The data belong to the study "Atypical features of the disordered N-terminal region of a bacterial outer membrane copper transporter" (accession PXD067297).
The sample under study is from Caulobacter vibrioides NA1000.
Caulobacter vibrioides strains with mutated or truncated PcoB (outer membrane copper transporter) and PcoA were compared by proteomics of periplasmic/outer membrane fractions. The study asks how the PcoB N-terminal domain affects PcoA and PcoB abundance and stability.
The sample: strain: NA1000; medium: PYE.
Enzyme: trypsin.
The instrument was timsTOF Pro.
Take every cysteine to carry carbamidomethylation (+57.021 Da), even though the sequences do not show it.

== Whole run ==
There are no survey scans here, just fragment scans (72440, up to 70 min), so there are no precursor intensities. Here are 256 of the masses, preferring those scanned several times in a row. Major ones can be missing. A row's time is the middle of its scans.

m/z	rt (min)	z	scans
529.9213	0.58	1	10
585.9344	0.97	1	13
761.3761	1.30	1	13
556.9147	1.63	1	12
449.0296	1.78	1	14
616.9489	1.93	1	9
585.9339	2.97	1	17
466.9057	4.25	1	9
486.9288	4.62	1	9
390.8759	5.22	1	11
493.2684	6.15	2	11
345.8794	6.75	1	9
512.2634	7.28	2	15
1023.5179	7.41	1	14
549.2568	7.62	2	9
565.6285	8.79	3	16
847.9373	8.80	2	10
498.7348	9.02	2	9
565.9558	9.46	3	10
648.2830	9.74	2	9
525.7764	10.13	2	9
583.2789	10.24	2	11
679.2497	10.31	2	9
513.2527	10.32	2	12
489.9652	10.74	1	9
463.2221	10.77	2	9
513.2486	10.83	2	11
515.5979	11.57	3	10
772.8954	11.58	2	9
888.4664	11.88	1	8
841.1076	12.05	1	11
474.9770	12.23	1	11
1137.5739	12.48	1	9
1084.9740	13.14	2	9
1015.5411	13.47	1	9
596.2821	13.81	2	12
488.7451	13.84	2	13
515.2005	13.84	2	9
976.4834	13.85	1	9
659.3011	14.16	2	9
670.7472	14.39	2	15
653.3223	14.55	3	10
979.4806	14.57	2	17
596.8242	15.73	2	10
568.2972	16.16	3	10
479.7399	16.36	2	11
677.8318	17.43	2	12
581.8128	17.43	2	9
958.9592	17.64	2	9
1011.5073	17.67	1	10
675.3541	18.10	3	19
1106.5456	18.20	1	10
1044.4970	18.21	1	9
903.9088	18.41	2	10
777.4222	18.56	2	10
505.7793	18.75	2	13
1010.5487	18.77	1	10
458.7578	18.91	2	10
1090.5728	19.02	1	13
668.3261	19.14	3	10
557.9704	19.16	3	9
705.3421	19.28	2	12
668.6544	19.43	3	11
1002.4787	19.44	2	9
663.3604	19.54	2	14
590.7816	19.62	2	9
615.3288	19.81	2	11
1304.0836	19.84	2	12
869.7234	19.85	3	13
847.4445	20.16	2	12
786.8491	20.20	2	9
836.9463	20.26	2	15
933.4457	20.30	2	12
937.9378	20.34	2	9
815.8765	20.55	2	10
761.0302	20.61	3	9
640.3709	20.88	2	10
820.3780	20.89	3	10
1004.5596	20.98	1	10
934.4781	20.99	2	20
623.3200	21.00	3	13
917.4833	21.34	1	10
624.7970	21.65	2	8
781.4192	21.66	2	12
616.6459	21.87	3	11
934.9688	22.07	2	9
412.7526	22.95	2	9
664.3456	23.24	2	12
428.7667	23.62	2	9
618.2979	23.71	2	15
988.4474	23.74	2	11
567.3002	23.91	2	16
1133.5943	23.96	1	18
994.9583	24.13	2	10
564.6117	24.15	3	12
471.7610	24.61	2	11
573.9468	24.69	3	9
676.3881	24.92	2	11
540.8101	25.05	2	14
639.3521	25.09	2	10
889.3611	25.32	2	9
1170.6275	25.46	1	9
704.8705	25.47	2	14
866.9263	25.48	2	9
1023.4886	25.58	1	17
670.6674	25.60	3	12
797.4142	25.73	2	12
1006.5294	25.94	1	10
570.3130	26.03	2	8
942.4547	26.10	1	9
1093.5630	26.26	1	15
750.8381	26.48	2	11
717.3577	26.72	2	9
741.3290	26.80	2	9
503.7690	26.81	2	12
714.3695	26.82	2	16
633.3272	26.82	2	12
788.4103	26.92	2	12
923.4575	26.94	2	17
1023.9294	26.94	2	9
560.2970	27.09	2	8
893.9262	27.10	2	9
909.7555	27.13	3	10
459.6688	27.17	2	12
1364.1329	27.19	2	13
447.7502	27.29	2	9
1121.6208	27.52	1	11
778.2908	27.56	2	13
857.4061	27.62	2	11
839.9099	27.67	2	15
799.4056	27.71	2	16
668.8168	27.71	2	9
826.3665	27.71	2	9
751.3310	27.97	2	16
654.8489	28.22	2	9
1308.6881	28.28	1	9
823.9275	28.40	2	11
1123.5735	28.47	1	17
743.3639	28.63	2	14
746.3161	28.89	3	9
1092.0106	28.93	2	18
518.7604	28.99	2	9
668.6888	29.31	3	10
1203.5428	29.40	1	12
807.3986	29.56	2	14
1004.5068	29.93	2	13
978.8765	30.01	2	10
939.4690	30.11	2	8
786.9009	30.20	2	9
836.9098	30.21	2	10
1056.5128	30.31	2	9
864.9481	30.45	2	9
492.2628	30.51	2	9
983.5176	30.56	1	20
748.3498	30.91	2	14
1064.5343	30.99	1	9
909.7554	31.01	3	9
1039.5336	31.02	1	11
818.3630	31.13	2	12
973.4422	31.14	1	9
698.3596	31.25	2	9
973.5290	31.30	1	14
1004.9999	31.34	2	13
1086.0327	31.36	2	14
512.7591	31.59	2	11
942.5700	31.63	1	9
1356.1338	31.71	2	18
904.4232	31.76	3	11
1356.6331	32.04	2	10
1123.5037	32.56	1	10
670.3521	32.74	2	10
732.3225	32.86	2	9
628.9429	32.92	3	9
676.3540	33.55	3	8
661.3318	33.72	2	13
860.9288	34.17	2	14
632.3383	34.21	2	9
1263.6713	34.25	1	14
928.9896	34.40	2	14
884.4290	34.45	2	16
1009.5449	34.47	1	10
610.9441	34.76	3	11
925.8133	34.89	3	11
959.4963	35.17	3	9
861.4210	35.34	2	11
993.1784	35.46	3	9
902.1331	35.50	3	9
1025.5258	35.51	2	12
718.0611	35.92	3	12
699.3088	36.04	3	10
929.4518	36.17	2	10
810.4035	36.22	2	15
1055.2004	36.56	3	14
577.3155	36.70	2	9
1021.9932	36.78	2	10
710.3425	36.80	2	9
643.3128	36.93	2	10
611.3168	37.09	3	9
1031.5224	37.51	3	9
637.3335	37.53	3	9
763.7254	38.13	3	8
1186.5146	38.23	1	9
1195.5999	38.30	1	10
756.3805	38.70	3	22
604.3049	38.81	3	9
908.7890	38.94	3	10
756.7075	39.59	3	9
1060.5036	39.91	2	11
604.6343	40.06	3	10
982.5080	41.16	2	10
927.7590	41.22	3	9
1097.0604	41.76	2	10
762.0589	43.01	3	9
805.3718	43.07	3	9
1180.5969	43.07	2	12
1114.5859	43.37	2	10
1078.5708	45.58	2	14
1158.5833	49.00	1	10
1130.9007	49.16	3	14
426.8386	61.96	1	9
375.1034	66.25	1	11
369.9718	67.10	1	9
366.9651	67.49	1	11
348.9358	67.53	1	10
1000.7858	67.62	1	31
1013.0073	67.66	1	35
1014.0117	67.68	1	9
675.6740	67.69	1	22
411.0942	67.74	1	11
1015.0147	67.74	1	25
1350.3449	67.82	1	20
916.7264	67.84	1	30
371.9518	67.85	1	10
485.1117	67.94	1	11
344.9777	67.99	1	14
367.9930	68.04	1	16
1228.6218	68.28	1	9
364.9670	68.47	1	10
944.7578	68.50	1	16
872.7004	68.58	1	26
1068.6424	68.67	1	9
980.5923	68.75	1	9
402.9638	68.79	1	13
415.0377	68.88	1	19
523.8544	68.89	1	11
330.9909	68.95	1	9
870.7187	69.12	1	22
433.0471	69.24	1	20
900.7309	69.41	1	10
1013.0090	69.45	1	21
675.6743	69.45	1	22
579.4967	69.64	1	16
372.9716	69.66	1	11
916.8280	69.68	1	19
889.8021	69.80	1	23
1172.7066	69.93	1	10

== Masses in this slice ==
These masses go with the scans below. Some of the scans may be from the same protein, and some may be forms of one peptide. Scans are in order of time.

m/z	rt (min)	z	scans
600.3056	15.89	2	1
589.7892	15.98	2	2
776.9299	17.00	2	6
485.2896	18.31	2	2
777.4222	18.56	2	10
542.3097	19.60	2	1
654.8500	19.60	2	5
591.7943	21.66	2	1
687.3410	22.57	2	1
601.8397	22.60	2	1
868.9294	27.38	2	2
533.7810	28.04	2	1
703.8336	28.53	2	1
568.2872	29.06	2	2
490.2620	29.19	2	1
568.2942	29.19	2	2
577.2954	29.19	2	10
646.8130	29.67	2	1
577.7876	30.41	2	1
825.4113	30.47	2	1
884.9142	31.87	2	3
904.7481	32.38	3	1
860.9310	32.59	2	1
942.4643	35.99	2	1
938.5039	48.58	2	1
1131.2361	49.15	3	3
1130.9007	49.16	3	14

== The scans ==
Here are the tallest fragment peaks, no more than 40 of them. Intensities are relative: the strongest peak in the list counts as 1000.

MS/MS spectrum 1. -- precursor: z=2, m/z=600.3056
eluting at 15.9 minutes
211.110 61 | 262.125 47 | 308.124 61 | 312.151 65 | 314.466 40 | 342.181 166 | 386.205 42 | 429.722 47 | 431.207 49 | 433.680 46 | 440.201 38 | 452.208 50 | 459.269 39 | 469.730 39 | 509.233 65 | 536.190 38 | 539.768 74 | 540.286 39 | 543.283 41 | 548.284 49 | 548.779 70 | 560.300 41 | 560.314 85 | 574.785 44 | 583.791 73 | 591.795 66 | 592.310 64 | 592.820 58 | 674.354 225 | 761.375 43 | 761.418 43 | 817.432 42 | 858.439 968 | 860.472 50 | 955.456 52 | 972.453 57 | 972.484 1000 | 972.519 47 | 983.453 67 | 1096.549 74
Interpretation: QVNPSNTGNIR (confidence 99%)
From: a variant or close relative of TonB-dependent receptor (CCNA_00210, A0A0H3C4Q2)
Identified fragments: 459.269 y(4); 560.314 y(5) +T; 674.354 y(6) +N; 761.375 y(7) +S; 858.439 y(8) +P; 429.722 y(8)²⁺; 972.484 y(9) +N; 342.181 b(3) +QVN; 543.283 y(5)-NH3; 955.456 y(9)-NH3; 211.110 b(2)-NH3; 509.233 b(5)-NH3; 591.795 parent-NH3²⁺

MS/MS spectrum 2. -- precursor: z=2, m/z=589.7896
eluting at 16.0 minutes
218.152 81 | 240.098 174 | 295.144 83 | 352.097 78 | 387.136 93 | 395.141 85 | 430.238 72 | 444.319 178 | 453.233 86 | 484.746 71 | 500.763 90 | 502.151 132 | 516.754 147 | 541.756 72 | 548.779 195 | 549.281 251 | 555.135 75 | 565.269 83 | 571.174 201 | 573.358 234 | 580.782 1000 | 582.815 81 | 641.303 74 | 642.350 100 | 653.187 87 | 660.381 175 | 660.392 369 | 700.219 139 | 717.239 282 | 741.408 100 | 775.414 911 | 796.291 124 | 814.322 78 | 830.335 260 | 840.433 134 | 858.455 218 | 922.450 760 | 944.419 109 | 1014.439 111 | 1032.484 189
Interpretation: QQM[Oxidation]DSELIAK (confidence 99%)
From: TonB-dependent receptor (CCNA_00210, A0A0H3C4Q2)
Identified fragments: 218.152 y(2) +AK; 444.319 y(4) +LI; 573.358 y(5) +E; 660.392 y(6) +S; 775.414 y(7) +D; 922.450 y(8) +M[Oxidation]; 1032.484 b(9); 858.455 y(8)-CH4SO; 516.754 y(9)-H2O²⁺; 240.098 b(2)-NH3; 387.136 b(3)-NH3; 502.151 b(4)-NH3; 717.239 b(6)-H2O; 830.335 b(7)-H2O; 944.419 b(8)-NH3; 1014.439 b(9)-H2O; 580.782 parent-H2O²⁺

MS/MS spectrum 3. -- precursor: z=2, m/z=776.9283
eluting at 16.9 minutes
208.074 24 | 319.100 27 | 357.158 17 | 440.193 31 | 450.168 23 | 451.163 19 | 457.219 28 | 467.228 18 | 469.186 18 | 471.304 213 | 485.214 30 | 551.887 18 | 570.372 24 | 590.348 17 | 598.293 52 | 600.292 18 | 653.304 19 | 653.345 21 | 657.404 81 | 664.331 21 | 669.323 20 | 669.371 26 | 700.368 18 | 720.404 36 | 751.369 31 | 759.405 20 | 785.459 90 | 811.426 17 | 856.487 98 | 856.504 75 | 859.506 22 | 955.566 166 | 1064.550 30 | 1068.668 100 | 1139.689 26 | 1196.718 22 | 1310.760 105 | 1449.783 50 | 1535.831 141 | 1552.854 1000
Interpretation: NQNGAIVAQSVPKAR (confidence 99%)
From: TonB-dependent receptor (CCNA_00210, A0A0H3C4Q2)
Identified fragments: 471.304 y(4); 570.372 y(5) +V; 657.404 y(6) +S; 785.459 y(7) +Q; 856.504 y(8) +A; 955.566 y(9) +V; 1068.668 y(10) +I; 1139.689 y(11) +A; 1196.718 y(12) +G; 1310.760 y(13) +N; 357.158 b(3) +NQN; 485.214 b(5) +GA; 598.293 b(6) +I; 590.348 y(12)-NH3²⁺; 751.369 b(8)-NH3; 1064.550 b(11)-H2O; 457.219 a(5); 1552.854 parent

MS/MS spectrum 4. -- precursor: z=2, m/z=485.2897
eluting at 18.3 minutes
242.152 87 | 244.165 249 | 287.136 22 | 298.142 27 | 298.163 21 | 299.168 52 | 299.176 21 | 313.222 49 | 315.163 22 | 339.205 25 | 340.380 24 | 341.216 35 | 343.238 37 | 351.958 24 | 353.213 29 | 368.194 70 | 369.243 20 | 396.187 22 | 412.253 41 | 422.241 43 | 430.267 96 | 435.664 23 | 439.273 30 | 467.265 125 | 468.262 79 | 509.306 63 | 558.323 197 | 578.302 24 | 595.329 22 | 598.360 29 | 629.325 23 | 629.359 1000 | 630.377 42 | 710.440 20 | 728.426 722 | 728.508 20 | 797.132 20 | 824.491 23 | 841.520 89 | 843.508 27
Interpretation: GAIVAQSVPK (confidence 99%)
From: TonB-dependent receptor (CCNA_00210, A0A0H3C4Q2)
Identified fragments: 244.165 y(2) +PK; 343.238 y(3) +V; 430.267 y(4) +S; 558.323 y(5) +Q; 629.359 y(6) +A; 728.426 y(7) +V; 841.520 y(8) +I; 242.152 b(3) +GAI; 341.216 b(4) +V; 412.253 b(5) +A; 824.491 y(8)-NH3; 313.222 a(4); 287.136 int(AQS)

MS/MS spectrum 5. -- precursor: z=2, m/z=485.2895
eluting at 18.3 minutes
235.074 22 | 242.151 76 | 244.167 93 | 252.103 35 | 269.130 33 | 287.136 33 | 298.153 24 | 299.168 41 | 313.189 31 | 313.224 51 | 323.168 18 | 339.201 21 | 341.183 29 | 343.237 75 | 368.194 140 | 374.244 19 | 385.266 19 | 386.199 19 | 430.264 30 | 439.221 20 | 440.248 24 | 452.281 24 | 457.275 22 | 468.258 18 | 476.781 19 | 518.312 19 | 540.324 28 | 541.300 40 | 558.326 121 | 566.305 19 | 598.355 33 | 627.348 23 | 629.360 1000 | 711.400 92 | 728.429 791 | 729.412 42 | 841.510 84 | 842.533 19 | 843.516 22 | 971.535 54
The same precursor as scan 4 and at about the same time. The peaks in common include scan 4's b(3), y(2), y(3), y(4), y(5), y(6), y(7) and y(8).
Interpretation: GAIVAQSVPK (confidence 99%)
From: TonB-dependent receptor (CCNA_00210, A0A0H3C4Q2)
Identified fragments: 244.167 y(2) +PK; 343.237 y(3) +V; 430.264 y(4) +S; 558.326 y(5) +Q; 629.360 y(6) +A; 728.429 y(7) +V; 841.510 y(8) +I; 242.151 b(3) +GAI; 540.324 b(6) +VAQ; 627.348 b(7) +S; 541.300 y(5)-NH3; 711.400 y(7)-NH3; 476.781 parent-NH3²⁺; 287.136 int(AQS)

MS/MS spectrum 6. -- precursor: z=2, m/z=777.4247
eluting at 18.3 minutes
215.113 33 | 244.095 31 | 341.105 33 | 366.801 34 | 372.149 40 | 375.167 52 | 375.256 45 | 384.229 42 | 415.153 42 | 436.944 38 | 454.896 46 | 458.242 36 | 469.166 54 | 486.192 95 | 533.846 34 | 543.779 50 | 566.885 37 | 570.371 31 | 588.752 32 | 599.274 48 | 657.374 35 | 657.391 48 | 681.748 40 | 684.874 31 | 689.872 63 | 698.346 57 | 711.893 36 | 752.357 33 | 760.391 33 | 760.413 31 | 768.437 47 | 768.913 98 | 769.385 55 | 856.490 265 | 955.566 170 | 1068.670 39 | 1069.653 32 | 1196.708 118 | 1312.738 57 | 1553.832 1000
Interpretation: NQ[Deamidated]NGAIVAQSVPKAR (confidence 45%) / NQN[Deamidated]GAIVAQSVPKAR (confidence 40%) / N[Deamidated]QNGAIVAQSVPKAR (confidence 10%)
The peaks do not settle the modification site.
From: TonB-dependent receptor (CCNA_00210, A0A0H3C4Q2)
Identified fragments, taking the likeliest candidate: 570.371 y(5); 657.391 y(6) +S; 856.490 y(8) +AQ; 955.566 y(9) +V; 1068.670 y(10) +I; 1196.708 y(12) +GA; 244.095 b(2) +NQ[Deamidated]; 415.153 b(4) +NG; 486.192 b(5) +A; 599.274 b(6) +I; 698.346 b(7) +V; 769.385 b(8) +A; 768.437 y(7)-NH3; 384.229 y(7)-H2O²⁺; 711.893 y(14)-NH3²⁺; 341.105 b(3)-NH3; 469.166 b(5)-NH3; 752.357 b(8)-NH3; 768.913 parent-NH3²⁺; 1553.832 parent; 372.149 int(Q[Deamidated]NGA)

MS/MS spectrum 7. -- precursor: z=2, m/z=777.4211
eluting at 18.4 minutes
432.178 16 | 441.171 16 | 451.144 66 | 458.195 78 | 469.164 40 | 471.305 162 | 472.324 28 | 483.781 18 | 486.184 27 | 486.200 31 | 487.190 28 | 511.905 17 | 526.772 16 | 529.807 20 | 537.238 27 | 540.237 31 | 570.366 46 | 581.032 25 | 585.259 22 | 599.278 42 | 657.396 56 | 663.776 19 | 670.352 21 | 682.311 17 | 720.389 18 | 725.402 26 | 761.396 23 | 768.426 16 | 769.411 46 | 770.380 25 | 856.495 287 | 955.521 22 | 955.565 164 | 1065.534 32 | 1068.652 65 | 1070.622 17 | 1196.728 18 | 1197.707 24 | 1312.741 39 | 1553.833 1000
Compared with scan 3, this peptide measures about 0.99 Da heavier. Recurring here: that scan's y(4), y(5), y(6), y(8), y(9), y(10) and y(12). Moved by the same mass: scan 3's b(5) to 486.200, b(6) to 599.278.
Interpretation: NQN[Deamidated]GAIVAQSVPKAR (confidence 65%) / NQ[Deamidated]NGAIVAQSVPKAR (confidence 20%) / N[Deamidated]QNGAIVAQSVPKAR (confidence 5%)
The peaks do not settle the modification site.
From: TonB-dependent receptor (CCNA_00210, A0A0H3C4Q2)
Identified fragments, taking the likeliest candidate: 471.305 y(4); 570.366 y(5) +V; 657.396 y(6) +S; 856.495 y(8) +AQ; 955.565 y(9) +V; 1068.652 y(10) +I; 1196.728 y(12) +GA; 720.389 y(14)²⁺ +QN[Deamidated]; 486.200 b(5); 599.278 b(6) +I; 469.164 b(5)-NH3; 1065.534 b(11)-H2O; 458.195 a(5); 768.426 parent-H2O²⁺; 1553.833 parent

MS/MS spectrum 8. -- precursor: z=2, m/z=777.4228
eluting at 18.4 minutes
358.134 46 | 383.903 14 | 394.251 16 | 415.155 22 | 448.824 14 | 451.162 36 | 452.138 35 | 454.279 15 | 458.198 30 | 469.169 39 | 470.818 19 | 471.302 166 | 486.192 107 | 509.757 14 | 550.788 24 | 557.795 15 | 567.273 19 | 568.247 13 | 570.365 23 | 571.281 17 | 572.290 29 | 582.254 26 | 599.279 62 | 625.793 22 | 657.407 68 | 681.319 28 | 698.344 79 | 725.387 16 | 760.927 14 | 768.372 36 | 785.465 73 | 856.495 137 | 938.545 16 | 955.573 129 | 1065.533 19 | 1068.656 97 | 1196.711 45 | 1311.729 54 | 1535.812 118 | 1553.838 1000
Compared with scan 3, this peptide measures about 0.99 Da heavier. Shared peaks include scan 3's y(4), y(5), y(6), y(7), y(8), y(9), y(10) and y(12). Moved by the same mass: that scan's b(5) to 486.192, b(6) to 599.279, y(13) to 1311.729.
Interpretation: NQN[Deamidated]GAIVAQSVPKAR (confidence 98%)
From: TonB-dependent receptor (CCNA_00210, A0A0H3C4Q2)
Identified fragments: 471.302 y(4); 570.365 y(5) +V; 657.407 y(6) +S; 785.465 y(7) +Q; 856.495 y(8) +A; 955.573 y(9) +V; 1068.656 y(10) +I; 1196.711 y(12) +GA; 1311.729 y(13) +N[Deamidated]; 358.134 b(3) +NQN[Deamidated]; 415.155 b(4) +G; 486.192 b(5) +A; 599.279 b(6) +I; 698.344 b(7) +V; 454.279 y(4)-NH3; 938.545 y(9)-NH3; 469.169 b(5)-NH3; 582.254 b(6)-NH3; 681.319 b(7)-NH3; 1065.533 b(11)-H2O; 458.198 a(5); 571.281 a(6); 1553.838 parent

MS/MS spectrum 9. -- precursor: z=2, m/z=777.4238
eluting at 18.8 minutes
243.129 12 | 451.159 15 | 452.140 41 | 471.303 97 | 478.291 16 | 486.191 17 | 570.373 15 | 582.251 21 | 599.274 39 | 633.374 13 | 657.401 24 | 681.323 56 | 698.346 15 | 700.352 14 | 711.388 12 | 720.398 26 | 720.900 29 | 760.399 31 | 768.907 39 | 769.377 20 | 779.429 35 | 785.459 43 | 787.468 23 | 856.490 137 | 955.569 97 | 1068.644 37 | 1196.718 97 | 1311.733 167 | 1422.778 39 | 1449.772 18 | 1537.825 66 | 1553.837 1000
The same precursor as scan 8 and at about the same time. Recurring here: scan 8's y(5), y(6), y(7), y(8), y(9), y(10), y(12) and y(13).
Interpretation: NQN[Deamidated]GAIVAQSVPKAR (confidence 98%)
From: TonB-dependent receptor (CCNA_00210, A0A0H3C4Q2)
Identified fragments: 471.303 y(4); 570.373 y(5) +V; 657.401 y(6) +S; 785.459 y(7) +Q; 856.490 y(8) +A; 955.569 y(9) +V; 478.291 y(9)²⁺; 1068.644 y(10) +I; 1196.718 y(12) +GA; 1311.733 y(13) +N[Deamidated]; 720.398 y(14)²⁺ +Q; 486.191 b(5); 599.274 b(6) +I; 698.346 b(7) +V; 769.377 b(8) +A; 1422.778 y(14)-NH3; 711.388 y(14)-H2O²⁺; 582.251 b(6)-NH3; 681.323 b(7)-NH3; 768.907 parent-NH3²⁺; 1553.837 parent; 720.900 y(14)²⁺ M+1

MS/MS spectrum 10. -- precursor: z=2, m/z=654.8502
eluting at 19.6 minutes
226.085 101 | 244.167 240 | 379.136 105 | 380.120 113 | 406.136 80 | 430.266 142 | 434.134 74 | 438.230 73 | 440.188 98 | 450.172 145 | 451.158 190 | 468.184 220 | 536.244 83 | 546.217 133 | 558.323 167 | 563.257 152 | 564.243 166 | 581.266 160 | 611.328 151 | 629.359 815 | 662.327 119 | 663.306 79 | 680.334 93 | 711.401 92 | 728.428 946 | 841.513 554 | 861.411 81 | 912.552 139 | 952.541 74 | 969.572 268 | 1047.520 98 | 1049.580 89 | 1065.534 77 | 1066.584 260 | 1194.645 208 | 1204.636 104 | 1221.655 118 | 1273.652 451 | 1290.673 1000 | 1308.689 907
Interpretation: NQN[Ammonia-loss]GAIVAQSVPK (confidence 45%) / N[Ammonia-loss]QNGAIVAQSVPK (confidence 25%)
The peaks do not settle the modification site.
From: TonB-dependent receptor (CCNA_00210, A0A0H3C4Q2), if the peptide is right
Identified fragments, taking the likeliest candidate: 244.167 y(2) +PK; 430.266 y(4) +SV; 558.323 y(5) +Q; 629.359 y(6) +A; 728.428 y(7) +V; 841.513 y(8) +I; 912.552 y(9) +A; 969.572 y(10) +G; 1066.584 y(11) +N[Ammonia-loss]; 1194.645 y(12) +Q; 468.184 b(5); 581.266 b(6) +I; 680.334 b(7) +V; 1065.534 b(11); 711.401 y(7)-NH3; 952.541 y(10)-NH3; 226.085 b(2)-NH3; 379.136 b(4)-H2O; 380.120 b(4)-NH3; 450.172 b(5)-H2O; 451.158 b(5)-NH3; 563.257 b(6)-H2O; 564.243 b(6)-NH3; 662.327 b(7)-H2O; 663.306 b(7)-NH3; 861.411 b(9)-H2O; 1047.520 b(11)-H2O; 440.188 a(5); 1308.689 parent

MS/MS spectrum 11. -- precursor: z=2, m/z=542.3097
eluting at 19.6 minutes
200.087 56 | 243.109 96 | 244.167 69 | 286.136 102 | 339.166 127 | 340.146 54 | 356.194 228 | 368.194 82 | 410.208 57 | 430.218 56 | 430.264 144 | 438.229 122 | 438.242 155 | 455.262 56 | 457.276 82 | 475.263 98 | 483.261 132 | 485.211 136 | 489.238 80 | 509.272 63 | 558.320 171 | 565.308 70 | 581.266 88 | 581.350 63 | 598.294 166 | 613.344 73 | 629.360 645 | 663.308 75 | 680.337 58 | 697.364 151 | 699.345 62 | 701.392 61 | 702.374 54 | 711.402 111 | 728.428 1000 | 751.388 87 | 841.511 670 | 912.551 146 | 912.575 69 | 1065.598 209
Compared with scan 4, the neutral mass is about 114.04 Da heavier. Shared peaks include scan 4's y(2), y(4), y(5), y(6), y(7) and y(8). Shifted by that mass: that scan's b(3) to 356.194 (b(4) here), b(4) to 455.262 (b(5) here).
Interpretation: NGAIVAQSVPK (confidence 99%)
From: TonB-dependent receptor (CCNA_00210, A0A0H3C4Q2)
Identified fragments: 244.167 y(2) +PK; 430.264 y(4) +SV; 558.320 y(5) +Q; 629.360 y(6) +A; 728.428 y(7) +V; 841.511 y(8) +I; 912.551 y(9) +A; 243.109 b(3) +NGA; 356.194 b(4) +I; 455.262 b(5) +V; 711.402 y(7)-NH3; 339.166 b(4)-NH3; 438.229 b(5)-NH3; 509.272 b(6)-NH3

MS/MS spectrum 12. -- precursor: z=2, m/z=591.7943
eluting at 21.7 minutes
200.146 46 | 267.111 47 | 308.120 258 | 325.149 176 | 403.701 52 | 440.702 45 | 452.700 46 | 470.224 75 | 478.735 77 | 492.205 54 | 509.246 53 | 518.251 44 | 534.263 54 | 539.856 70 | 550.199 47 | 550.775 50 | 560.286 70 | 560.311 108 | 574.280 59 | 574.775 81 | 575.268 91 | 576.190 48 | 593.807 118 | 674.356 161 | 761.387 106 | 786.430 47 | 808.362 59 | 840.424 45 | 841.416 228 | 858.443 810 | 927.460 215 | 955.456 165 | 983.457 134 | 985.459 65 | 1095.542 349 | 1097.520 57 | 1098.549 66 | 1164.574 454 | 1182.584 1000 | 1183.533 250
Compared with scan 1, the neutral mass is about 17.02 Da lighter. Recurring here: that scan's y(5), y(6), y(7) and y(8).
Interpretation: [Gln->pyro-Glu]-QVNPSNTGNIR (confidence 90%)
From: a variant or close relative of TonB-dependent receptor (CCNA_00210, A0A0H3C4Q2)
Identified fragments: 560.311 y(5); 674.356 y(6) +N; 761.387 y(7) +S; 858.443 y(8) +P; 325.149 b(3) +[Gln->pyro-Glu]-QVN; 840.424 y(8)-H2O; 841.416 y(8)-NH3; 955.456 y(9)-NH3; 308.120 b(3)-NH3; 492.205 b(5)-NH3; 1182.584 parent

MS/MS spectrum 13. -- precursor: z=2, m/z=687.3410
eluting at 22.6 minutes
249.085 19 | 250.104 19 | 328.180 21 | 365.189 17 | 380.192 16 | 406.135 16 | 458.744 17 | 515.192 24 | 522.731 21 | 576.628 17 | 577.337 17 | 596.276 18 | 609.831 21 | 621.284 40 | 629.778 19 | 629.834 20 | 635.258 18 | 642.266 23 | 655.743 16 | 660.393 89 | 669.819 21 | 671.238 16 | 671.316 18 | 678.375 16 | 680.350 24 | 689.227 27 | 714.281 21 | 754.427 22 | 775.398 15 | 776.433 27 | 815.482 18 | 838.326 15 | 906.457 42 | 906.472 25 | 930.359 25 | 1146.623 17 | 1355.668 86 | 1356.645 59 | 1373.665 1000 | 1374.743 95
Interpretation: PNQQMDSELIAK (confidence 55%)
From: TonB-dependent receptor (CCNA_00210, A0A0H3C4Q2), if the peptide is right
Identified fragments: 660.393 y(6); 906.457 y(8) +MD; 714.281 b(6); 930.359 b(8) +SE; 1373.665 parent

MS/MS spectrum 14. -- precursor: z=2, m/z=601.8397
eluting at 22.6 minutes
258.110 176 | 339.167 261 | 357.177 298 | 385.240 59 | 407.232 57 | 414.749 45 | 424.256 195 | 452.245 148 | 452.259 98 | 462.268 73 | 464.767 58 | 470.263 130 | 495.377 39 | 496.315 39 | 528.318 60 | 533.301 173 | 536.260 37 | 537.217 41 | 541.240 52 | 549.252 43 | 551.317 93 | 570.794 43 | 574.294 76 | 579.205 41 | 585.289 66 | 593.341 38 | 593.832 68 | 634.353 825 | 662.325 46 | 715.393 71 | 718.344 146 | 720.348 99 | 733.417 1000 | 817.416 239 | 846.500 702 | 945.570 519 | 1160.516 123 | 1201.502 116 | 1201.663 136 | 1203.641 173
Interpretation: EQVIVTASTVR (confidence 99%)
From: TonB-dependent receptor (CCNA_00210, A0A0H3C4Q2)
Identified fragments: 462.268 y(4); 533.301 y(5) +A; 634.353 y(6) +T; 733.417 y(7) +V; 846.500 y(8) +I; 945.570 y(9) +V; 258.110 b(2) +EQ; 357.177 b(3) +V; 470.263 b(4) +I; 414.749 y(8)-H2O²⁺; 528.318 y(10)-H2O²⁺; 339.167 b(3)-H2O; 452.245 b(4)-H2O; 551.317 b(5)-H2O

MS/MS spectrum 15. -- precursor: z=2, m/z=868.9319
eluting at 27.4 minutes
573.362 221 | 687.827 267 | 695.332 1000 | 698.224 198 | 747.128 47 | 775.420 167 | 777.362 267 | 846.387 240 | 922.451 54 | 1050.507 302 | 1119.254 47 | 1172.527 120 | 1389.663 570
Compared with scan 2, the neutral mass is about 558.28 Da heavier. Shared peaks include that scan's y(5), y(7) and y(8).
Interpretation: AIYPNQQM[Oxidation]DSELIAK (confidence 90%)
From: TonB-dependent receptor (CCNA_00210, A0A0H3C4Q2)
Identified fragments: 573.362 y(5); 775.420 y(7) +DS; 922.451 y(8) +M[Oxidation]; 1050.507 y(9) +Q; 1389.663 y(12) +PNQ; 695.332 y(12)²⁺

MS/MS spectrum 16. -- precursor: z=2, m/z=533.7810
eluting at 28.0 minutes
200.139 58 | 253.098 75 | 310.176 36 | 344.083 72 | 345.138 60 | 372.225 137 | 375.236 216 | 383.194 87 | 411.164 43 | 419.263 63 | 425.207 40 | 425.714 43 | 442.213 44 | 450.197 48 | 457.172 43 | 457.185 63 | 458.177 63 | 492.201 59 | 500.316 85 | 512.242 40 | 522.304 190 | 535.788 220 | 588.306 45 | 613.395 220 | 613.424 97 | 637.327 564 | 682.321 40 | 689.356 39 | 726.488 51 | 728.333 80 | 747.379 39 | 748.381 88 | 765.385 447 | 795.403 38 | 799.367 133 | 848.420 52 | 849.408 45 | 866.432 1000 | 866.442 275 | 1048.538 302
Interpretation: SITQDFISR (confidence 99%)
From: TonB-dependent receptor (CCNA_00210, A0A0H3C4Q2)
Identified fragments: 375.236 y(3) +ISR; 522.304 y(4) +F; 637.327 y(5) +D; 765.385 y(6) +Q; 383.194 y(6)²⁺; 866.432 y(7) +T; 747.379 y(6)-H2O; 848.420 y(7)-H2O; 849.408 y(7)-NH3; 425.207 y(7)-NH3²⁺; 345.138 int(TQD)

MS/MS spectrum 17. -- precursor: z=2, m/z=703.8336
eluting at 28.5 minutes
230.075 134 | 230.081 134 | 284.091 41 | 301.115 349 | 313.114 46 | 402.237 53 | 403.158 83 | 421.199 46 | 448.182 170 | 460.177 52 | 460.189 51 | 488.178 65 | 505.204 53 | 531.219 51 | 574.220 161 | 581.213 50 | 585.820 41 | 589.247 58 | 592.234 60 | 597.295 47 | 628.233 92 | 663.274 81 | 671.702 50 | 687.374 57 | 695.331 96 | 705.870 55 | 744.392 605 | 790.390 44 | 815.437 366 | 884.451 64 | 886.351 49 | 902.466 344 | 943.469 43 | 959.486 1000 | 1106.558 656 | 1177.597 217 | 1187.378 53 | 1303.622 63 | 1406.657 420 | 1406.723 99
Interpretation: NDAFGSAGGDINIR (confidence 99%)
From: TonB-dependent receptor (CCNA_00210, A0A0H3C4Q2)
Identified fragments: 687.374 y(6); 744.392 y(7) +G; 815.437 y(8) +A; 902.466 y(9) +S; 959.486 y(10) +G; 1106.558 y(11) +F; 1177.597 y(12) +A; 230.075 b(2) +ND; 301.115 b(3) +A; 448.182 b(4) +F; 505.204 b(5) +G; 592.234 b(6) +S; 663.274 b(7) +A; 884.451 y(9)-H2O; 284.091 b(3)-NH3; 488.178 b(5)-NH3; 574.220 b(6)-H2O; 695.331 parent-NH3²⁺; 1406.657 parent

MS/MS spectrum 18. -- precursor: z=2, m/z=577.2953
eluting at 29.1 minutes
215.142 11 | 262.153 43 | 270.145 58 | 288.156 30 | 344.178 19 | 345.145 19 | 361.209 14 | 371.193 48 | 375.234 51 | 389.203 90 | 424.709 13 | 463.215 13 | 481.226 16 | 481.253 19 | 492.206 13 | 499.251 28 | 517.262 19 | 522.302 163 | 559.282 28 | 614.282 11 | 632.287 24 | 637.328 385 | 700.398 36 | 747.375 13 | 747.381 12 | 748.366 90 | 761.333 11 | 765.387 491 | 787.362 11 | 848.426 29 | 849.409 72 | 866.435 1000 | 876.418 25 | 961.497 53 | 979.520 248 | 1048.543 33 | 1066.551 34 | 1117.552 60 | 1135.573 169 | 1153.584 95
Against scan 16, this peptide measures about 87.03 Da heavier. Recurring here: that scan's y(3), y(4), y(5), y(6) and y(7).
Interpretation: SSITQDFISR (confidence 99%)
From: TonB-dependent receptor (CCNA_00210, A0A0H3C4Q2)
Identified fragments: 262.153 y(2) +SR; 375.234 y(3) +I; 522.302 y(4) +F; 637.328 y(5) +D; 765.387 y(6) +Q; 866.435 y(7) +T; 979.520 y(8) +I; 1066.551 y(9) +S; 288.156 b(3) +SSI; 389.203 b(4) +T; 517.262 b(5) +Q; 632.287 b(6) +D; 747.381 y(6)-H2O; 748.366 y(6)-NH3; 848.426 y(7)-H2O; 849.409 y(7)-NH3; 481.253 y(8)-H2O²⁺; 1048.543 y(9)-H2O; 270.145 b(3)-H2O; 371.193 b(4)-H2O; 499.251 b(5)-H2O; 614.282 b(6)-H2O; 361.209 a(4); 1153.584 parent; 463.215 int(DFIS); 492.206 int(TQDF)

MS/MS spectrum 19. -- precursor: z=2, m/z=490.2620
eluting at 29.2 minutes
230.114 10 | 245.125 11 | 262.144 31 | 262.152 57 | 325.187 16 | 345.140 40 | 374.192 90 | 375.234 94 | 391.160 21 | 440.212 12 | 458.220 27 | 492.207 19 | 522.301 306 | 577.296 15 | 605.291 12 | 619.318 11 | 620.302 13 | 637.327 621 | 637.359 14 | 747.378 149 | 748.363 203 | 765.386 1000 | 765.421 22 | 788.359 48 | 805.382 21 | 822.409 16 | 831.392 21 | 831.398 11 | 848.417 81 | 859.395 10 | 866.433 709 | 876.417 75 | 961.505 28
Against scan 16, this peptide measures about 87.04 Da lighter. Shared peaks include that scan's y(3), y(4), y(5), y(6) and y(7).
Interpretation: ITQDFISR (confidence 99%)
From: TonB-dependent receptor (CCNA_00210, A0A0H3C4Q2)
Identified fragments: 262.152 y(2) +SR; 375.234 y(3) +I; 522.301 y(4) +F; 637.327 y(5) +D; 765.386 y(6) +Q; 866.433 y(7) +T; 458.220 b(4); 605.291 b(5) +F; 245.125 y(2)-NH3; 619.318 y(5)-H2O; 620.302 y(5)-NH3; 747.378 y(6)-H2O; 748.363 y(6)-NH3; 374.192 y(6)-H2O²⁺; 848.417 y(7)-H2O; 325.187 b(3)-H2O; 440.212 b(4)-H2O; 577.296 a(5); 230.114 int(TQ); 345.140 int(TQD); 391.160 int(QDF); 492.207 int(TQDF)

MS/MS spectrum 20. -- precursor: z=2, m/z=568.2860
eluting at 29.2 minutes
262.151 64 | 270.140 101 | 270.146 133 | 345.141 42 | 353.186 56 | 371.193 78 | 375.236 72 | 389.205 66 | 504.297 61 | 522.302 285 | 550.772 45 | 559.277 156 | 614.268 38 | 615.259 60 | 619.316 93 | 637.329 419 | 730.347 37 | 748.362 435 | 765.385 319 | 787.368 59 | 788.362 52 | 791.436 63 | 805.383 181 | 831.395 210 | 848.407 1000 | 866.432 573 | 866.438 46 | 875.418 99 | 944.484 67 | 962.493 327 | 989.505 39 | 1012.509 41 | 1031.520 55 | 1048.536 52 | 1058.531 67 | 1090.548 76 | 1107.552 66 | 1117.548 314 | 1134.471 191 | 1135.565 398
Interpretation: SSIT[Dehydrated]QDFISR (confidence 45%) / SS[Dehydrated]ITQDFISR (confidence 35%) / S[Dehydrated]SITQDFISR (confidence 10%)
The peaks do not settle the modification site.
From: TonB-dependent receptor (CCNA_00210, A0A0H3C4Q2)
Identified fragments, taking the likeliest candidate: 262.151 y(2) +SR; 375.236 y(3) +I; 522.302 y(4) +F; 637.329 y(5) +D; 765.385 y(6) +Q; 1048.536 y(9) +SIT[Dehydrated]; 371.193 b(4); 614.268 b(6) +QD; 504.297 y(4)-H2O; 619.316 y(5)-H2O; 748.362 y(6)-NH3; 831.395 y(7)-NH3; 944.484 y(8)-NH3; 1031.520 y(9)-NH3; 270.146 b(3)-H2O; 353.186 b(4)-H2O; 559.277 parent-H2O²⁺; 1135.565 parent

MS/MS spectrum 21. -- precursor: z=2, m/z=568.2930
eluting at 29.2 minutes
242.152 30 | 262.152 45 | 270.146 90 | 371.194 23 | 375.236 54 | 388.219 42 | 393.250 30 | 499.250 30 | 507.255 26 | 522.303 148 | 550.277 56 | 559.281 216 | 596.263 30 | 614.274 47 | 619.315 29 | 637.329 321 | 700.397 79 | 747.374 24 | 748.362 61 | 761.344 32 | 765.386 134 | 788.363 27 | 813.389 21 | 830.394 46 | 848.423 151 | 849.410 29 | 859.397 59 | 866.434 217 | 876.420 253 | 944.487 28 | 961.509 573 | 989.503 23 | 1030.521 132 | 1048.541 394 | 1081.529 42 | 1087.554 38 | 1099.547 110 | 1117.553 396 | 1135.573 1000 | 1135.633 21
Interpretation: SSIT[Dehydrated]QDFISR (confidence 45%) / SS[Dehydrated]ITQDFISR (confidence 10%)
The peaks do not settle the modification site.
From: TonB-dependent receptor (CCNA_00210, A0A0H3C4Q2), if the peptide is right
Identified fragments, taking the likeliest candidate: 262.152 y(2) +SR; 375.236 y(3) +I; 522.303 y(4) +F; 637.329 y(5) +D; 765.386 y(6) +Q; 848.423 y(7) +T[Dehydrated]; 961.509 y(8) +I; 1048.541 y(9) +S; 371.194 b(4); 499.250 b(5) +Q; 614.274 b(6) +D; 761.344 b(7) +F; 619.315 y(5)-H2O; 747.374 y(6)-H2O; 748.362 y(6)-NH3; 944.487 y(8)-NH3; 1030.521 y(9)-H2O; 270.146 b(3)-H2O; 596.263 b(6)-H2O; 559.281 parent-H2O²⁺; 1135.573 parent

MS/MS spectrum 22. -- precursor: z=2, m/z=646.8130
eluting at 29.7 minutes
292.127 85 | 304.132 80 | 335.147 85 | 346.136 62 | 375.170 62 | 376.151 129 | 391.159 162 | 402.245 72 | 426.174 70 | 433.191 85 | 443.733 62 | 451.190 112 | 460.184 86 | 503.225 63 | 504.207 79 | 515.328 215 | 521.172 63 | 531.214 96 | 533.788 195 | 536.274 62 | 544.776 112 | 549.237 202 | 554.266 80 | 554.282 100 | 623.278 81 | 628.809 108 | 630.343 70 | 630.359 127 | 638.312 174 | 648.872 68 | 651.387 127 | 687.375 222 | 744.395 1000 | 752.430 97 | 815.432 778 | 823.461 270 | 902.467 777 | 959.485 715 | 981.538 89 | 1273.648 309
Against scan 17, this peptide measures about 114.04 Da lighter. Shared peaks include that scan's y(6), y(7), y(8), y(9) and y(10). Shifted by that mass: that scan's b(5) to 391.159 (b(4) here).
Interpretation: DAFGSAGGDINIR (confidence 99%)
From: TonB-dependent receptor (CCNA_00210, A0A0H3C4Q2)
Identified fragments: 402.245 y(3) +NIR; 515.328 y(4) +I; 630.359 y(5) +D; 687.375 y(6) +G; 744.395 y(7) +G; 815.432 y(8) +A; 902.467 y(9) +S; 959.485 y(10) +G; 391.159 b(4); 544.776 y(11)-H2O²⁺; 460.184 b(5)-H2O; 531.214 b(6)-H2O; 292.127 int(FGS)

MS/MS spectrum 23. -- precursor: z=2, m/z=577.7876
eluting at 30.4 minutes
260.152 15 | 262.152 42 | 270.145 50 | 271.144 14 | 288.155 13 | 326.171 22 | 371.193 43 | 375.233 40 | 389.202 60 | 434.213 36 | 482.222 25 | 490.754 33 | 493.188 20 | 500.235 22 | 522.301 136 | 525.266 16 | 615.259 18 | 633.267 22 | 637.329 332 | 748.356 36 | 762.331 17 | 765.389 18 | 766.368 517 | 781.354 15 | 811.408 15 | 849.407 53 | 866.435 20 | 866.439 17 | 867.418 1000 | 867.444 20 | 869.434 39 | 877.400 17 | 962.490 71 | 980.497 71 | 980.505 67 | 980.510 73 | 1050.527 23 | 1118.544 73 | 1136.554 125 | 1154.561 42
Compared with scan 18, this peptide measures about 0.98 Da heavier. The peaks in common include scan 18's b(3), b(4), y(2), y(3), y(4) and y(5). Moved by the same mass: scan 18's b(6) to 633.267, y(6) to 766.368, y(7) to 867.418, y(8) to 980.505.
Interpretation: SSITQ[Deamidated]DFISR (confidence 99%)
From: TonB-dependent receptor (CCNA_00210, A0A0H3C4Q2)
Identified fragments: 262.152 y(2) +SR; 375.233 y(3) +I; 522.301 y(4) +F; 637.329 y(5) +D; 766.368 y(6) +Q[Deamidated]; 867.418 y(7) +T; 434.213 y(7)²⁺; 980.505 y(8) +I; 490.754 y(8)²⁺; 288.155 b(3) +SSI; 389.202 b(4) +T; 633.267 b(6) +Q[Deamidated]D; 748.356 y(6)-H2O; 849.407 y(7)-H2O; 962.490 y(8)-H2O; 525.266 y(9)-H2O²⁺; 270.145 b(3)-H2O; 371.193 b(4)-H2O; 500.235 b(5)-H2O; 615.259 b(6)-H2O; 762.331 b(7)-H2O; 1154.561 parent; 493.188 int(TQ[Deamidated]DF)

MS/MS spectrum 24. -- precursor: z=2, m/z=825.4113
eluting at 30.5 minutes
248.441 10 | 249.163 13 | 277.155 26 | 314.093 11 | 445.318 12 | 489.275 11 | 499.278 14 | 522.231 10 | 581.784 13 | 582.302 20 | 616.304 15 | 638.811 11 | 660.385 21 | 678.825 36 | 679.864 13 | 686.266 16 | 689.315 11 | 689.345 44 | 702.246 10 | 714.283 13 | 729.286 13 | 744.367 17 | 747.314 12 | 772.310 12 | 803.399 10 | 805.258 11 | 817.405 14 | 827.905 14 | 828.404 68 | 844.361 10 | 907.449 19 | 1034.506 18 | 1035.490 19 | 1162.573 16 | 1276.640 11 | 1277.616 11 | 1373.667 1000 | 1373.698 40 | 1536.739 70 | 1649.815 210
Interpretation: IYPNQQMDSELIAK (confidence 99%)
From: TonB-dependent receptor (CCNA_00210, A0A0H3C4Q2)
Identified fragments: 660.385 y(6); 1034.506 y(9) +QMD; 1162.573 y(10) +Q; 581.784 y(10)²⁺; 1276.640 y(11) +N; 638.811 y(11)²⁺; 1373.667 y(12) +P; 1536.739 y(13) +Y; 277.155 b(2) +IY; 616.304 b(5) +PNQ; 744.367 b(6) +Q; 678.825 y(12)-NH3²⁺; 249.163 a(2); 1649.815 parent; 714.283 int(PNQQMD)

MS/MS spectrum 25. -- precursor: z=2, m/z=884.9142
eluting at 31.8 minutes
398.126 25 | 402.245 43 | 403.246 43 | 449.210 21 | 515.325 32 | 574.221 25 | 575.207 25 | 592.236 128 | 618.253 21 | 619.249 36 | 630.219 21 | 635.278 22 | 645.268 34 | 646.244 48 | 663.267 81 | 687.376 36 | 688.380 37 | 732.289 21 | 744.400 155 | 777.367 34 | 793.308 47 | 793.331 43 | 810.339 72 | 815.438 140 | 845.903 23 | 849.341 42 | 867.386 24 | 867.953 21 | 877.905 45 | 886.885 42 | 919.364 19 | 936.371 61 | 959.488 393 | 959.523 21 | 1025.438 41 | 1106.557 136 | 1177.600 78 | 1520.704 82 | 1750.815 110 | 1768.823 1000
Compared with scan 17, this peptide measures about 362.16 Da heavier. The peaks in common include scan 17's y(6), y(7), y(8), y(10), y(11) and y(12). Shifted by that mass: that scan's b(2) to 592.236 (b(5) here), b(3) to 663.267 (b(6) here), b(4) to 810.339 (b(7) here), b(7) to 1025.438 (b(10) here).
Interpretation: FTNNDAFGSAGGDINIR (confidence 99%)
From: TonB-dependent receptor (CCNA_00210, A0A0H3C4Q2)
Identified fragments: 402.245 y(3) +NIR; 515.325 y(4) +I; 687.376 y(6) +GD; 744.400 y(7) +G; 815.438 y(8) +A; 959.488 y(10) +GS; 1106.557 y(11) +F; 1177.600 y(12) +A; 1520.704 y(15) +NND; 592.236 b(5); 663.267 b(6) +A; 810.339 b(7) +F; 1025.438 b(10) +GSA; 574.221 b(5)-H2O; 575.207 b(5)-NH3; 645.268 b(6)-H2O; 646.244 b(6)-NH3; 793.308 b(7)-NH3; 849.341 b(8)-H2O; 936.371 b(9)-H2O; 635.278 a(6); 1768.823 parent

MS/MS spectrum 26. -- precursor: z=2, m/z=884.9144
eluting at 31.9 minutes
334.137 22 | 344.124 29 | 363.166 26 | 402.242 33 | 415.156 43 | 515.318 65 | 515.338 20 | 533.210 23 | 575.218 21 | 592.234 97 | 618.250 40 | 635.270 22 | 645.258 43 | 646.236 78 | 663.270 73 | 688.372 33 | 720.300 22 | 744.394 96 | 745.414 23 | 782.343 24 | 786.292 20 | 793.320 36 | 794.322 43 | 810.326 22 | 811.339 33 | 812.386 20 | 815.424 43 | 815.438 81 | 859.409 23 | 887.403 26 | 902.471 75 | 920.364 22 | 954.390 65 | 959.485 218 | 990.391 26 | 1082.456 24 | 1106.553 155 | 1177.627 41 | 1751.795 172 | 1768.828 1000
The same precursor as scan 25 and at about the same time. The peaks in common include that scan's b(6), b(7), y(3), y(4), y(7), y(8), y(10) and y(11).
Interpretation: FTNNDAFGSAGGDINIR (confidence 99%)
From: TonB-dependent receptor (CCNA_00210, A0A0H3C4Q2)
Identified fragments: 402.242 y(3) +NIR; 515.338 y(4) +I; 744.394 y(7) +GGD; 815.438 y(8) +A; 902.471 y(9) +S; 959.485 y(10) +G; 1106.553 y(11) +F; 363.166 b(3) +FTN; 592.234 b(5) +ND; 663.270 b(6) +A; 810.326 b(7) +F; 954.390 b(9) +GS; 1082.456 b(11) +AG; 575.218 b(5)-NH3; 645.258 b(6)-H2O; 646.236 b(6)-NH3; 793.320 b(7)-NH3; 782.343 a(7); 334.137 int(DAF); 415.156 int(NNDA)

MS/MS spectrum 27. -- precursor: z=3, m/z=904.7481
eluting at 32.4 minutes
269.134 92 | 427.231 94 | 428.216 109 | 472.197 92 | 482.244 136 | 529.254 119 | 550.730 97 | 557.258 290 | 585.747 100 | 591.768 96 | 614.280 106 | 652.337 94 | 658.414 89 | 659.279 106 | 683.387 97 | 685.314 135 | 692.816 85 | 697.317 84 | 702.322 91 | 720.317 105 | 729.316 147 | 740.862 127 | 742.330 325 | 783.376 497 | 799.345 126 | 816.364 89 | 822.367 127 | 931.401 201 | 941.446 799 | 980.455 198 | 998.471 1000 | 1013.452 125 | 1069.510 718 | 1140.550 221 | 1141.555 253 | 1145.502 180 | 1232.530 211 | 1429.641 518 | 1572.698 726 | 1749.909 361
Interpretation: VDVNQ[Deamidated]GTTDVDSPTAAAAGGTMNYVTR (confidence 85%) / VDVN[Deamidated]QGTTDVDSPTAAAAGGTMNYVTR (confidence 10%)
The peaks do not settle the modification site.
From: TonB-dependent receptor (CCNA_00210, A0A0H3C4Q2)
Identified fragments, taking the likeliest candidate: 652.337 y(5); 783.376 y(6) +M; 941.446 y(8) +GT; 998.471 y(9) +G; 1069.510 y(10) +A; 1140.550 y(11) +A; 740.862 y(15)²⁺; 428.216 b(4); 557.258 b(5) +Q[Deamidated]; 614.280 b(6) +G; 816.364 b(8) +TT; 931.401 b(9) +D; 1145.502 b(11) +VD; 1232.530 b(12) +S; 1572.698 b(16); 980.455 y(9)-H2O; 697.317 b(7)-H2O; 799.345 b(8)-NH3; 1013.452 b(10)-NH3; 1141.555 y(11) M+1

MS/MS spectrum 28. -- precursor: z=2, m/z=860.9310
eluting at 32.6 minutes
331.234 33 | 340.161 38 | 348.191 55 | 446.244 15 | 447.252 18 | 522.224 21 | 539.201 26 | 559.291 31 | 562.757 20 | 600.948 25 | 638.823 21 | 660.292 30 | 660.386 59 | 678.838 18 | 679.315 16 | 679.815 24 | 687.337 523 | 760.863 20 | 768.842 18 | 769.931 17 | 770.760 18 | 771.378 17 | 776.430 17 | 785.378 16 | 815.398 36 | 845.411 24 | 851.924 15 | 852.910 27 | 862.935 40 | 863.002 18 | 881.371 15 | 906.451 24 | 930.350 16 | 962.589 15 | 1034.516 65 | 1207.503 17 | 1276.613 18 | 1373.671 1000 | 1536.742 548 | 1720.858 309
Relative to scan 15, this peptide measures about 16.00 Da lighter. Moved by the same mass: that scan's y(8) to 906.451, y(9) to 1034.516, y(12) to 1373.671.
Interpretation: AIYPNQQMDSELIAK (confidence 99%)
From: TonB-dependent receptor (CCNA_00210, A0A0H3C4Q2)
Identified fragments: 331.234 y(3) +IAK; 660.386 y(6) +SEL; 906.451 y(8) +MD; 1034.516 y(9) +Q; 1276.613 y(11) +NQ; 638.823 y(11)²⁺; 1373.671 y(12) +P; 1536.742 y(13) +Y; 348.191 b(3) +AIY; 559.291 b(5) +PN; 687.337 b(6) +Q; 815.398 b(7) +Q; 678.838 y(12)-NH3²⁺; 851.924 parent-H2O²⁺; 1720.858 parent; 340.161 int(PNQ)

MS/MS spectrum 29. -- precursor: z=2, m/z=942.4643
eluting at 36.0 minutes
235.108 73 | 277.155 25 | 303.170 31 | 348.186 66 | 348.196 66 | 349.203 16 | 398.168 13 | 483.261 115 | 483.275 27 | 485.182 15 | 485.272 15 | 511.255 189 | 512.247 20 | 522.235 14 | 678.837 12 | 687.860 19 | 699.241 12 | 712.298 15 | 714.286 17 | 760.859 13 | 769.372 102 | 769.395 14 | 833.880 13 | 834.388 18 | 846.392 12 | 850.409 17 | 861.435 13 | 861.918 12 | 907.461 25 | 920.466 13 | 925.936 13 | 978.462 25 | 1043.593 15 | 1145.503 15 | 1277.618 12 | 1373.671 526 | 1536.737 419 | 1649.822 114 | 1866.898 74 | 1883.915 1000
Relative to scan 28, this peptide measures about 163.07 Da heavier. Shared peaks include that scan's y(12) and y(13). Shifted by that mass: that scan's b(3) to 511.255 (b(4) here), b(6) to 850.409 (b(7) here), b(7) to 978.462 (b(8) here).
Interpretation: YAIYPNQQMDSELIAK (confidence 80%)
From: TonB-dependent receptor (CCNA_00210, A0A0H3C4Q2), if the peptide is right
Identified fragments: 1373.671 y(12); 1536.737 y(13) +Y; 1649.822 y(14) +I; 235.108 b(2) +YA; 348.196 b(3) +I; 511.255 b(4) +Y; 850.409 b(7) +PNQ; 978.462 b(8) +Q; 483.261 a(4); 1883.915 parent; 277.155 int(IY); 714.286 int(PNQQMD)

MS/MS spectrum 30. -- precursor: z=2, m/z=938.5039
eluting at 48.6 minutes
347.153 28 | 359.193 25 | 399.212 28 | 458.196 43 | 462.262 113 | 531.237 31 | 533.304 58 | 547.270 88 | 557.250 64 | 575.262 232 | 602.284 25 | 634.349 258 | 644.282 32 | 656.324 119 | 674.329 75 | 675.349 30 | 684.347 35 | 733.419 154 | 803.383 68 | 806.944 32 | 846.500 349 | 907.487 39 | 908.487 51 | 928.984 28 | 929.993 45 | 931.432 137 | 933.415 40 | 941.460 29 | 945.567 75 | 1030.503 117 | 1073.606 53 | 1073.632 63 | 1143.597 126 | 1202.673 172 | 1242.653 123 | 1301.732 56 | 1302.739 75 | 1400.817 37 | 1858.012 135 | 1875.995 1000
Against scan 14, the neutral mass is about 673.33 Da heavier. Recurring here: that scan's y(4), y(5), y(6), y(7), y(8) and y(9). Shifted by that mass: scan 14's b(2) to 931.432 (b(9) here), b(3) to 1030.503 (b(10) here), b(4) to 1143.597 (b(11) here).
Interpretation: STGTEVVEQVIVTASTVR (confidence 99%)
From: TonB-dependent receptor (CCNA_00210, A0A0H3C4Q2)
Identified fragments: 462.262 y(4); 533.304 y(5) +A; 634.349 y(6) +T; 733.419 y(7) +V; 846.500 y(8) +I; 945.567 y(9) +V; 1073.632 y(10) +Q; 1202.673 y(11) +E; 1301.732 y(12) +V; 1400.817 y(13) +V; 347.153 b(4); 575.262 b(6) +EV; 674.329 b(7) +V; 803.383 b(8) +E; 931.432 b(9) +Q; 1030.503 b(10) +V; 1143.597 b(11) +I; 1242.653 b(12) +V; 806.944 y(15)-H2O²⁺; 458.196 b(5)-H2O; 557.250 b(6)-H2O; 656.324 b(7)-H2O; 547.270 a(6); 929.993 parent-NH3²⁺; 1875.995 parent; 359.193 int(VTAS); 1302.739 y(12) M+1

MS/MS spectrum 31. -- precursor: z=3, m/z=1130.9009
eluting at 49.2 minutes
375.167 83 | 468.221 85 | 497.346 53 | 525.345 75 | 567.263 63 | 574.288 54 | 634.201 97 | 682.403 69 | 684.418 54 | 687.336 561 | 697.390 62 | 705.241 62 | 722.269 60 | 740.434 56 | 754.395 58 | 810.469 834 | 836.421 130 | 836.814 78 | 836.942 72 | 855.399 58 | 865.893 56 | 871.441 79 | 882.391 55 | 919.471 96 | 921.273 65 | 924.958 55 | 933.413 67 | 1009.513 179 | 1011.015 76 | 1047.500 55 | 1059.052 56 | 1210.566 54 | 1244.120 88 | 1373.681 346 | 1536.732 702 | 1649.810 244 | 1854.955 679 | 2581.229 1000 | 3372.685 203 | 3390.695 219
Interpretation: VALLQDGIPLNDSGNYAIYPNQQMDSELIAK (confidence 60%)
From: TonB-dependent receptor (CCNA_00210, A0A0H3C4Q2), if the peptide is right
Identified fragments: 1373.681 y(12); 687.336 y(12)²⁺; 1536.732 y(13) +Y; 1649.810 y(14) +I; 2581.229 y(23); 525.345 b(5); 697.390 b(7) +DG; 810.469 b(8) +I; 1854.955 b(18); 497.346 a(5); 3390.695 parent; 375.167 int(YPN); 468.221 int(PNQQ)

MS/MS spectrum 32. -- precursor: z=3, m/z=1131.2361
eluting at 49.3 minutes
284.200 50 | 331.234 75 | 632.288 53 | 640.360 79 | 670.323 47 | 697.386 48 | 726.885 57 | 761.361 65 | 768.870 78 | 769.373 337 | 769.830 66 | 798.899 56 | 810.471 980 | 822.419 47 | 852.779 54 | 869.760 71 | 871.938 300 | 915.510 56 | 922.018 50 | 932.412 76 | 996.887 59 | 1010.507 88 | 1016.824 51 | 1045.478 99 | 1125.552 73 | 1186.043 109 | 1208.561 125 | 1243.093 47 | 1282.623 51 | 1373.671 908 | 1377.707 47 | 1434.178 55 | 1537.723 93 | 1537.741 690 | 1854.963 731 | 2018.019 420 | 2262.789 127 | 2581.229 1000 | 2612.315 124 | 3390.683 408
Interpretation: VALLQDGIPLNDSGNYAIYPNQQMDSELIAK via the M+1 peak (confidence 85%)
From: TonB-dependent receptor (CCNA_00210, A0A0H3C4Q2)
Identified fragments: 331.234 y(3) +IAK; 1373.671 y(12); 768.870 y(13)²⁺ +Y; 1186.043 y(21)²⁺; 2581.229 y(23) +PL; 284.200 b(3) +VAL; 640.360 b(6) +LQD; 697.386 b(7) +G; 810.471 b(8) +I; 1854.963 b(18); 2018.019 b(19) +Y; 3390.683 parent; 769.373 y(13)²⁺ M+1

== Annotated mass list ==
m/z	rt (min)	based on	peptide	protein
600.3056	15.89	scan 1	QVNPSNTGNIR	a variant or close relative of TonB-dependent receptor (A0A0H3C4Q2)
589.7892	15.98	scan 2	QQM[Oxidation]DSELIAK	TonB-dependent receptor (A0A0H3C4Q2)
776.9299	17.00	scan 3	NQNGAIVAQSVPKAR	TonB-dependent receptor (A0A0H3C4Q2)
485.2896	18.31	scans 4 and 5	GAIVAQSVPK	TonB-dependent receptor (A0A0H3C4Q2)
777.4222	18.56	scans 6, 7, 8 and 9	NQN[Deamidated]GAIVAQSVPKAR	TonB-dependent receptor (A0A0H3C4Q2)
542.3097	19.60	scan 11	NGAIVAQSVPK	TonB-dependent receptor (A0A0H3C4Q2)
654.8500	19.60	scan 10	NQN[Ammonia-loss]GAIVAQSVPK (only a guess)	TonB-dependent receptor (A0A0H3C4Q2), if the peptide is right
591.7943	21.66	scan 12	[Gln->pyro-Glu]-QVNPSNTGNIR	a variant or close relative of TonB-dependent receptor (A0A0H3C4Q2)
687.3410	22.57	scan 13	PNQQMDSELIAK (uncertain)	TonB-dependent receptor (A0A0H3C4Q2), if the peptide is right
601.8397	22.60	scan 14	EQVIVTASTVR	TonB-dependent receptor (A0A0H3C4Q2)
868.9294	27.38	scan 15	AIYPNQQM[Oxidation]DSELIAK	TonB-dependent receptor (A0A0H3C4Q2)
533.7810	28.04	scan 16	SITQDFISR	TonB-dependent receptor (A0A0H3C4Q2)
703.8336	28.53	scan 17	NDAFGSAGGDINIR	TonB-dependent receptor (A0A0H3C4Q2)
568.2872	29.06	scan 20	SSIT[Dehydrated]QDFISR (site uncertain)	TonB-dependent receptor (A0A0H3C4Q2)
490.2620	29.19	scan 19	ITQDFISR	TonB-dependent receptor (A0A0H3C4Q2)
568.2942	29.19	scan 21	SSIT[Dehydrated]QDFISR (only a guess)	TonB-dependent receptor (A0A0H3C4Q2), if the peptide is right
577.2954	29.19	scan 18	SSITQDFISR	TonB-dependent receptor (A0A0H3C4Q2)
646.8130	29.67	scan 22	DAFGSAGGDINIR	TonB-dependent receptor (A0A0H3C4Q2)
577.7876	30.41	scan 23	SSITQ[Deamidated]DFISR	TonB-dependent receptor (A0A0H3C4Q2)
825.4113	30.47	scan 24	IYPNQQMDSELIAK	TonB-dependent receptor (A0A0H3C4Q2)
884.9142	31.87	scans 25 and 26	FTNNDAFGSAGGDINIR	TonB-dependent receptor (A0A0H3C4Q2)
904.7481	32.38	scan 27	VDVNQ[Deamidated]GTTDVDSPTAAAAGGTMNYVTR (site uncertain)	TonB-dependent receptor (A0A0H3C4Q2)
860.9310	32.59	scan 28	AIYPNQQMDSELIAK	TonB-dependent receptor (A0A0H3C4Q2)
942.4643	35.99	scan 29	YAIYPNQQMDSELIAK (uncertain)	TonB-dependent receptor (A0A0H3C4Q2), if the peptide is right
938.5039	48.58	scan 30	STGTEVVEQVIVTASTVR	TonB-dependent receptor (A0A0H3C4Q2)
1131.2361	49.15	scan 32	VALLQDGIPLNDSGNYAIYPNQQMDSELIAK via the M+1 peak	TonB-dependent receptor (A0A0H3C4Q2)
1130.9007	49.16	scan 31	VALLQDGIPLNDSGNYAIYPNQQMDSELIAK (uncertain)	TonB-dependent receptor (A0A0H3C4Q2), if the peptide is right

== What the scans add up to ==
- Scans 1, 2, 3, 4, 5, 6, 7, 8, 9, 11, 12, 14, 15, 16, 17, 18, 19, 20, 22, 23, 24, 25, 26, 27, 28, 30 and 32: 17 peptides of TonB-dependent receptor (CCNA_00210, A0A0H3C4Q2) or of its close relatives. Scans 10, 13, 21, 29 and 31 may belong here too.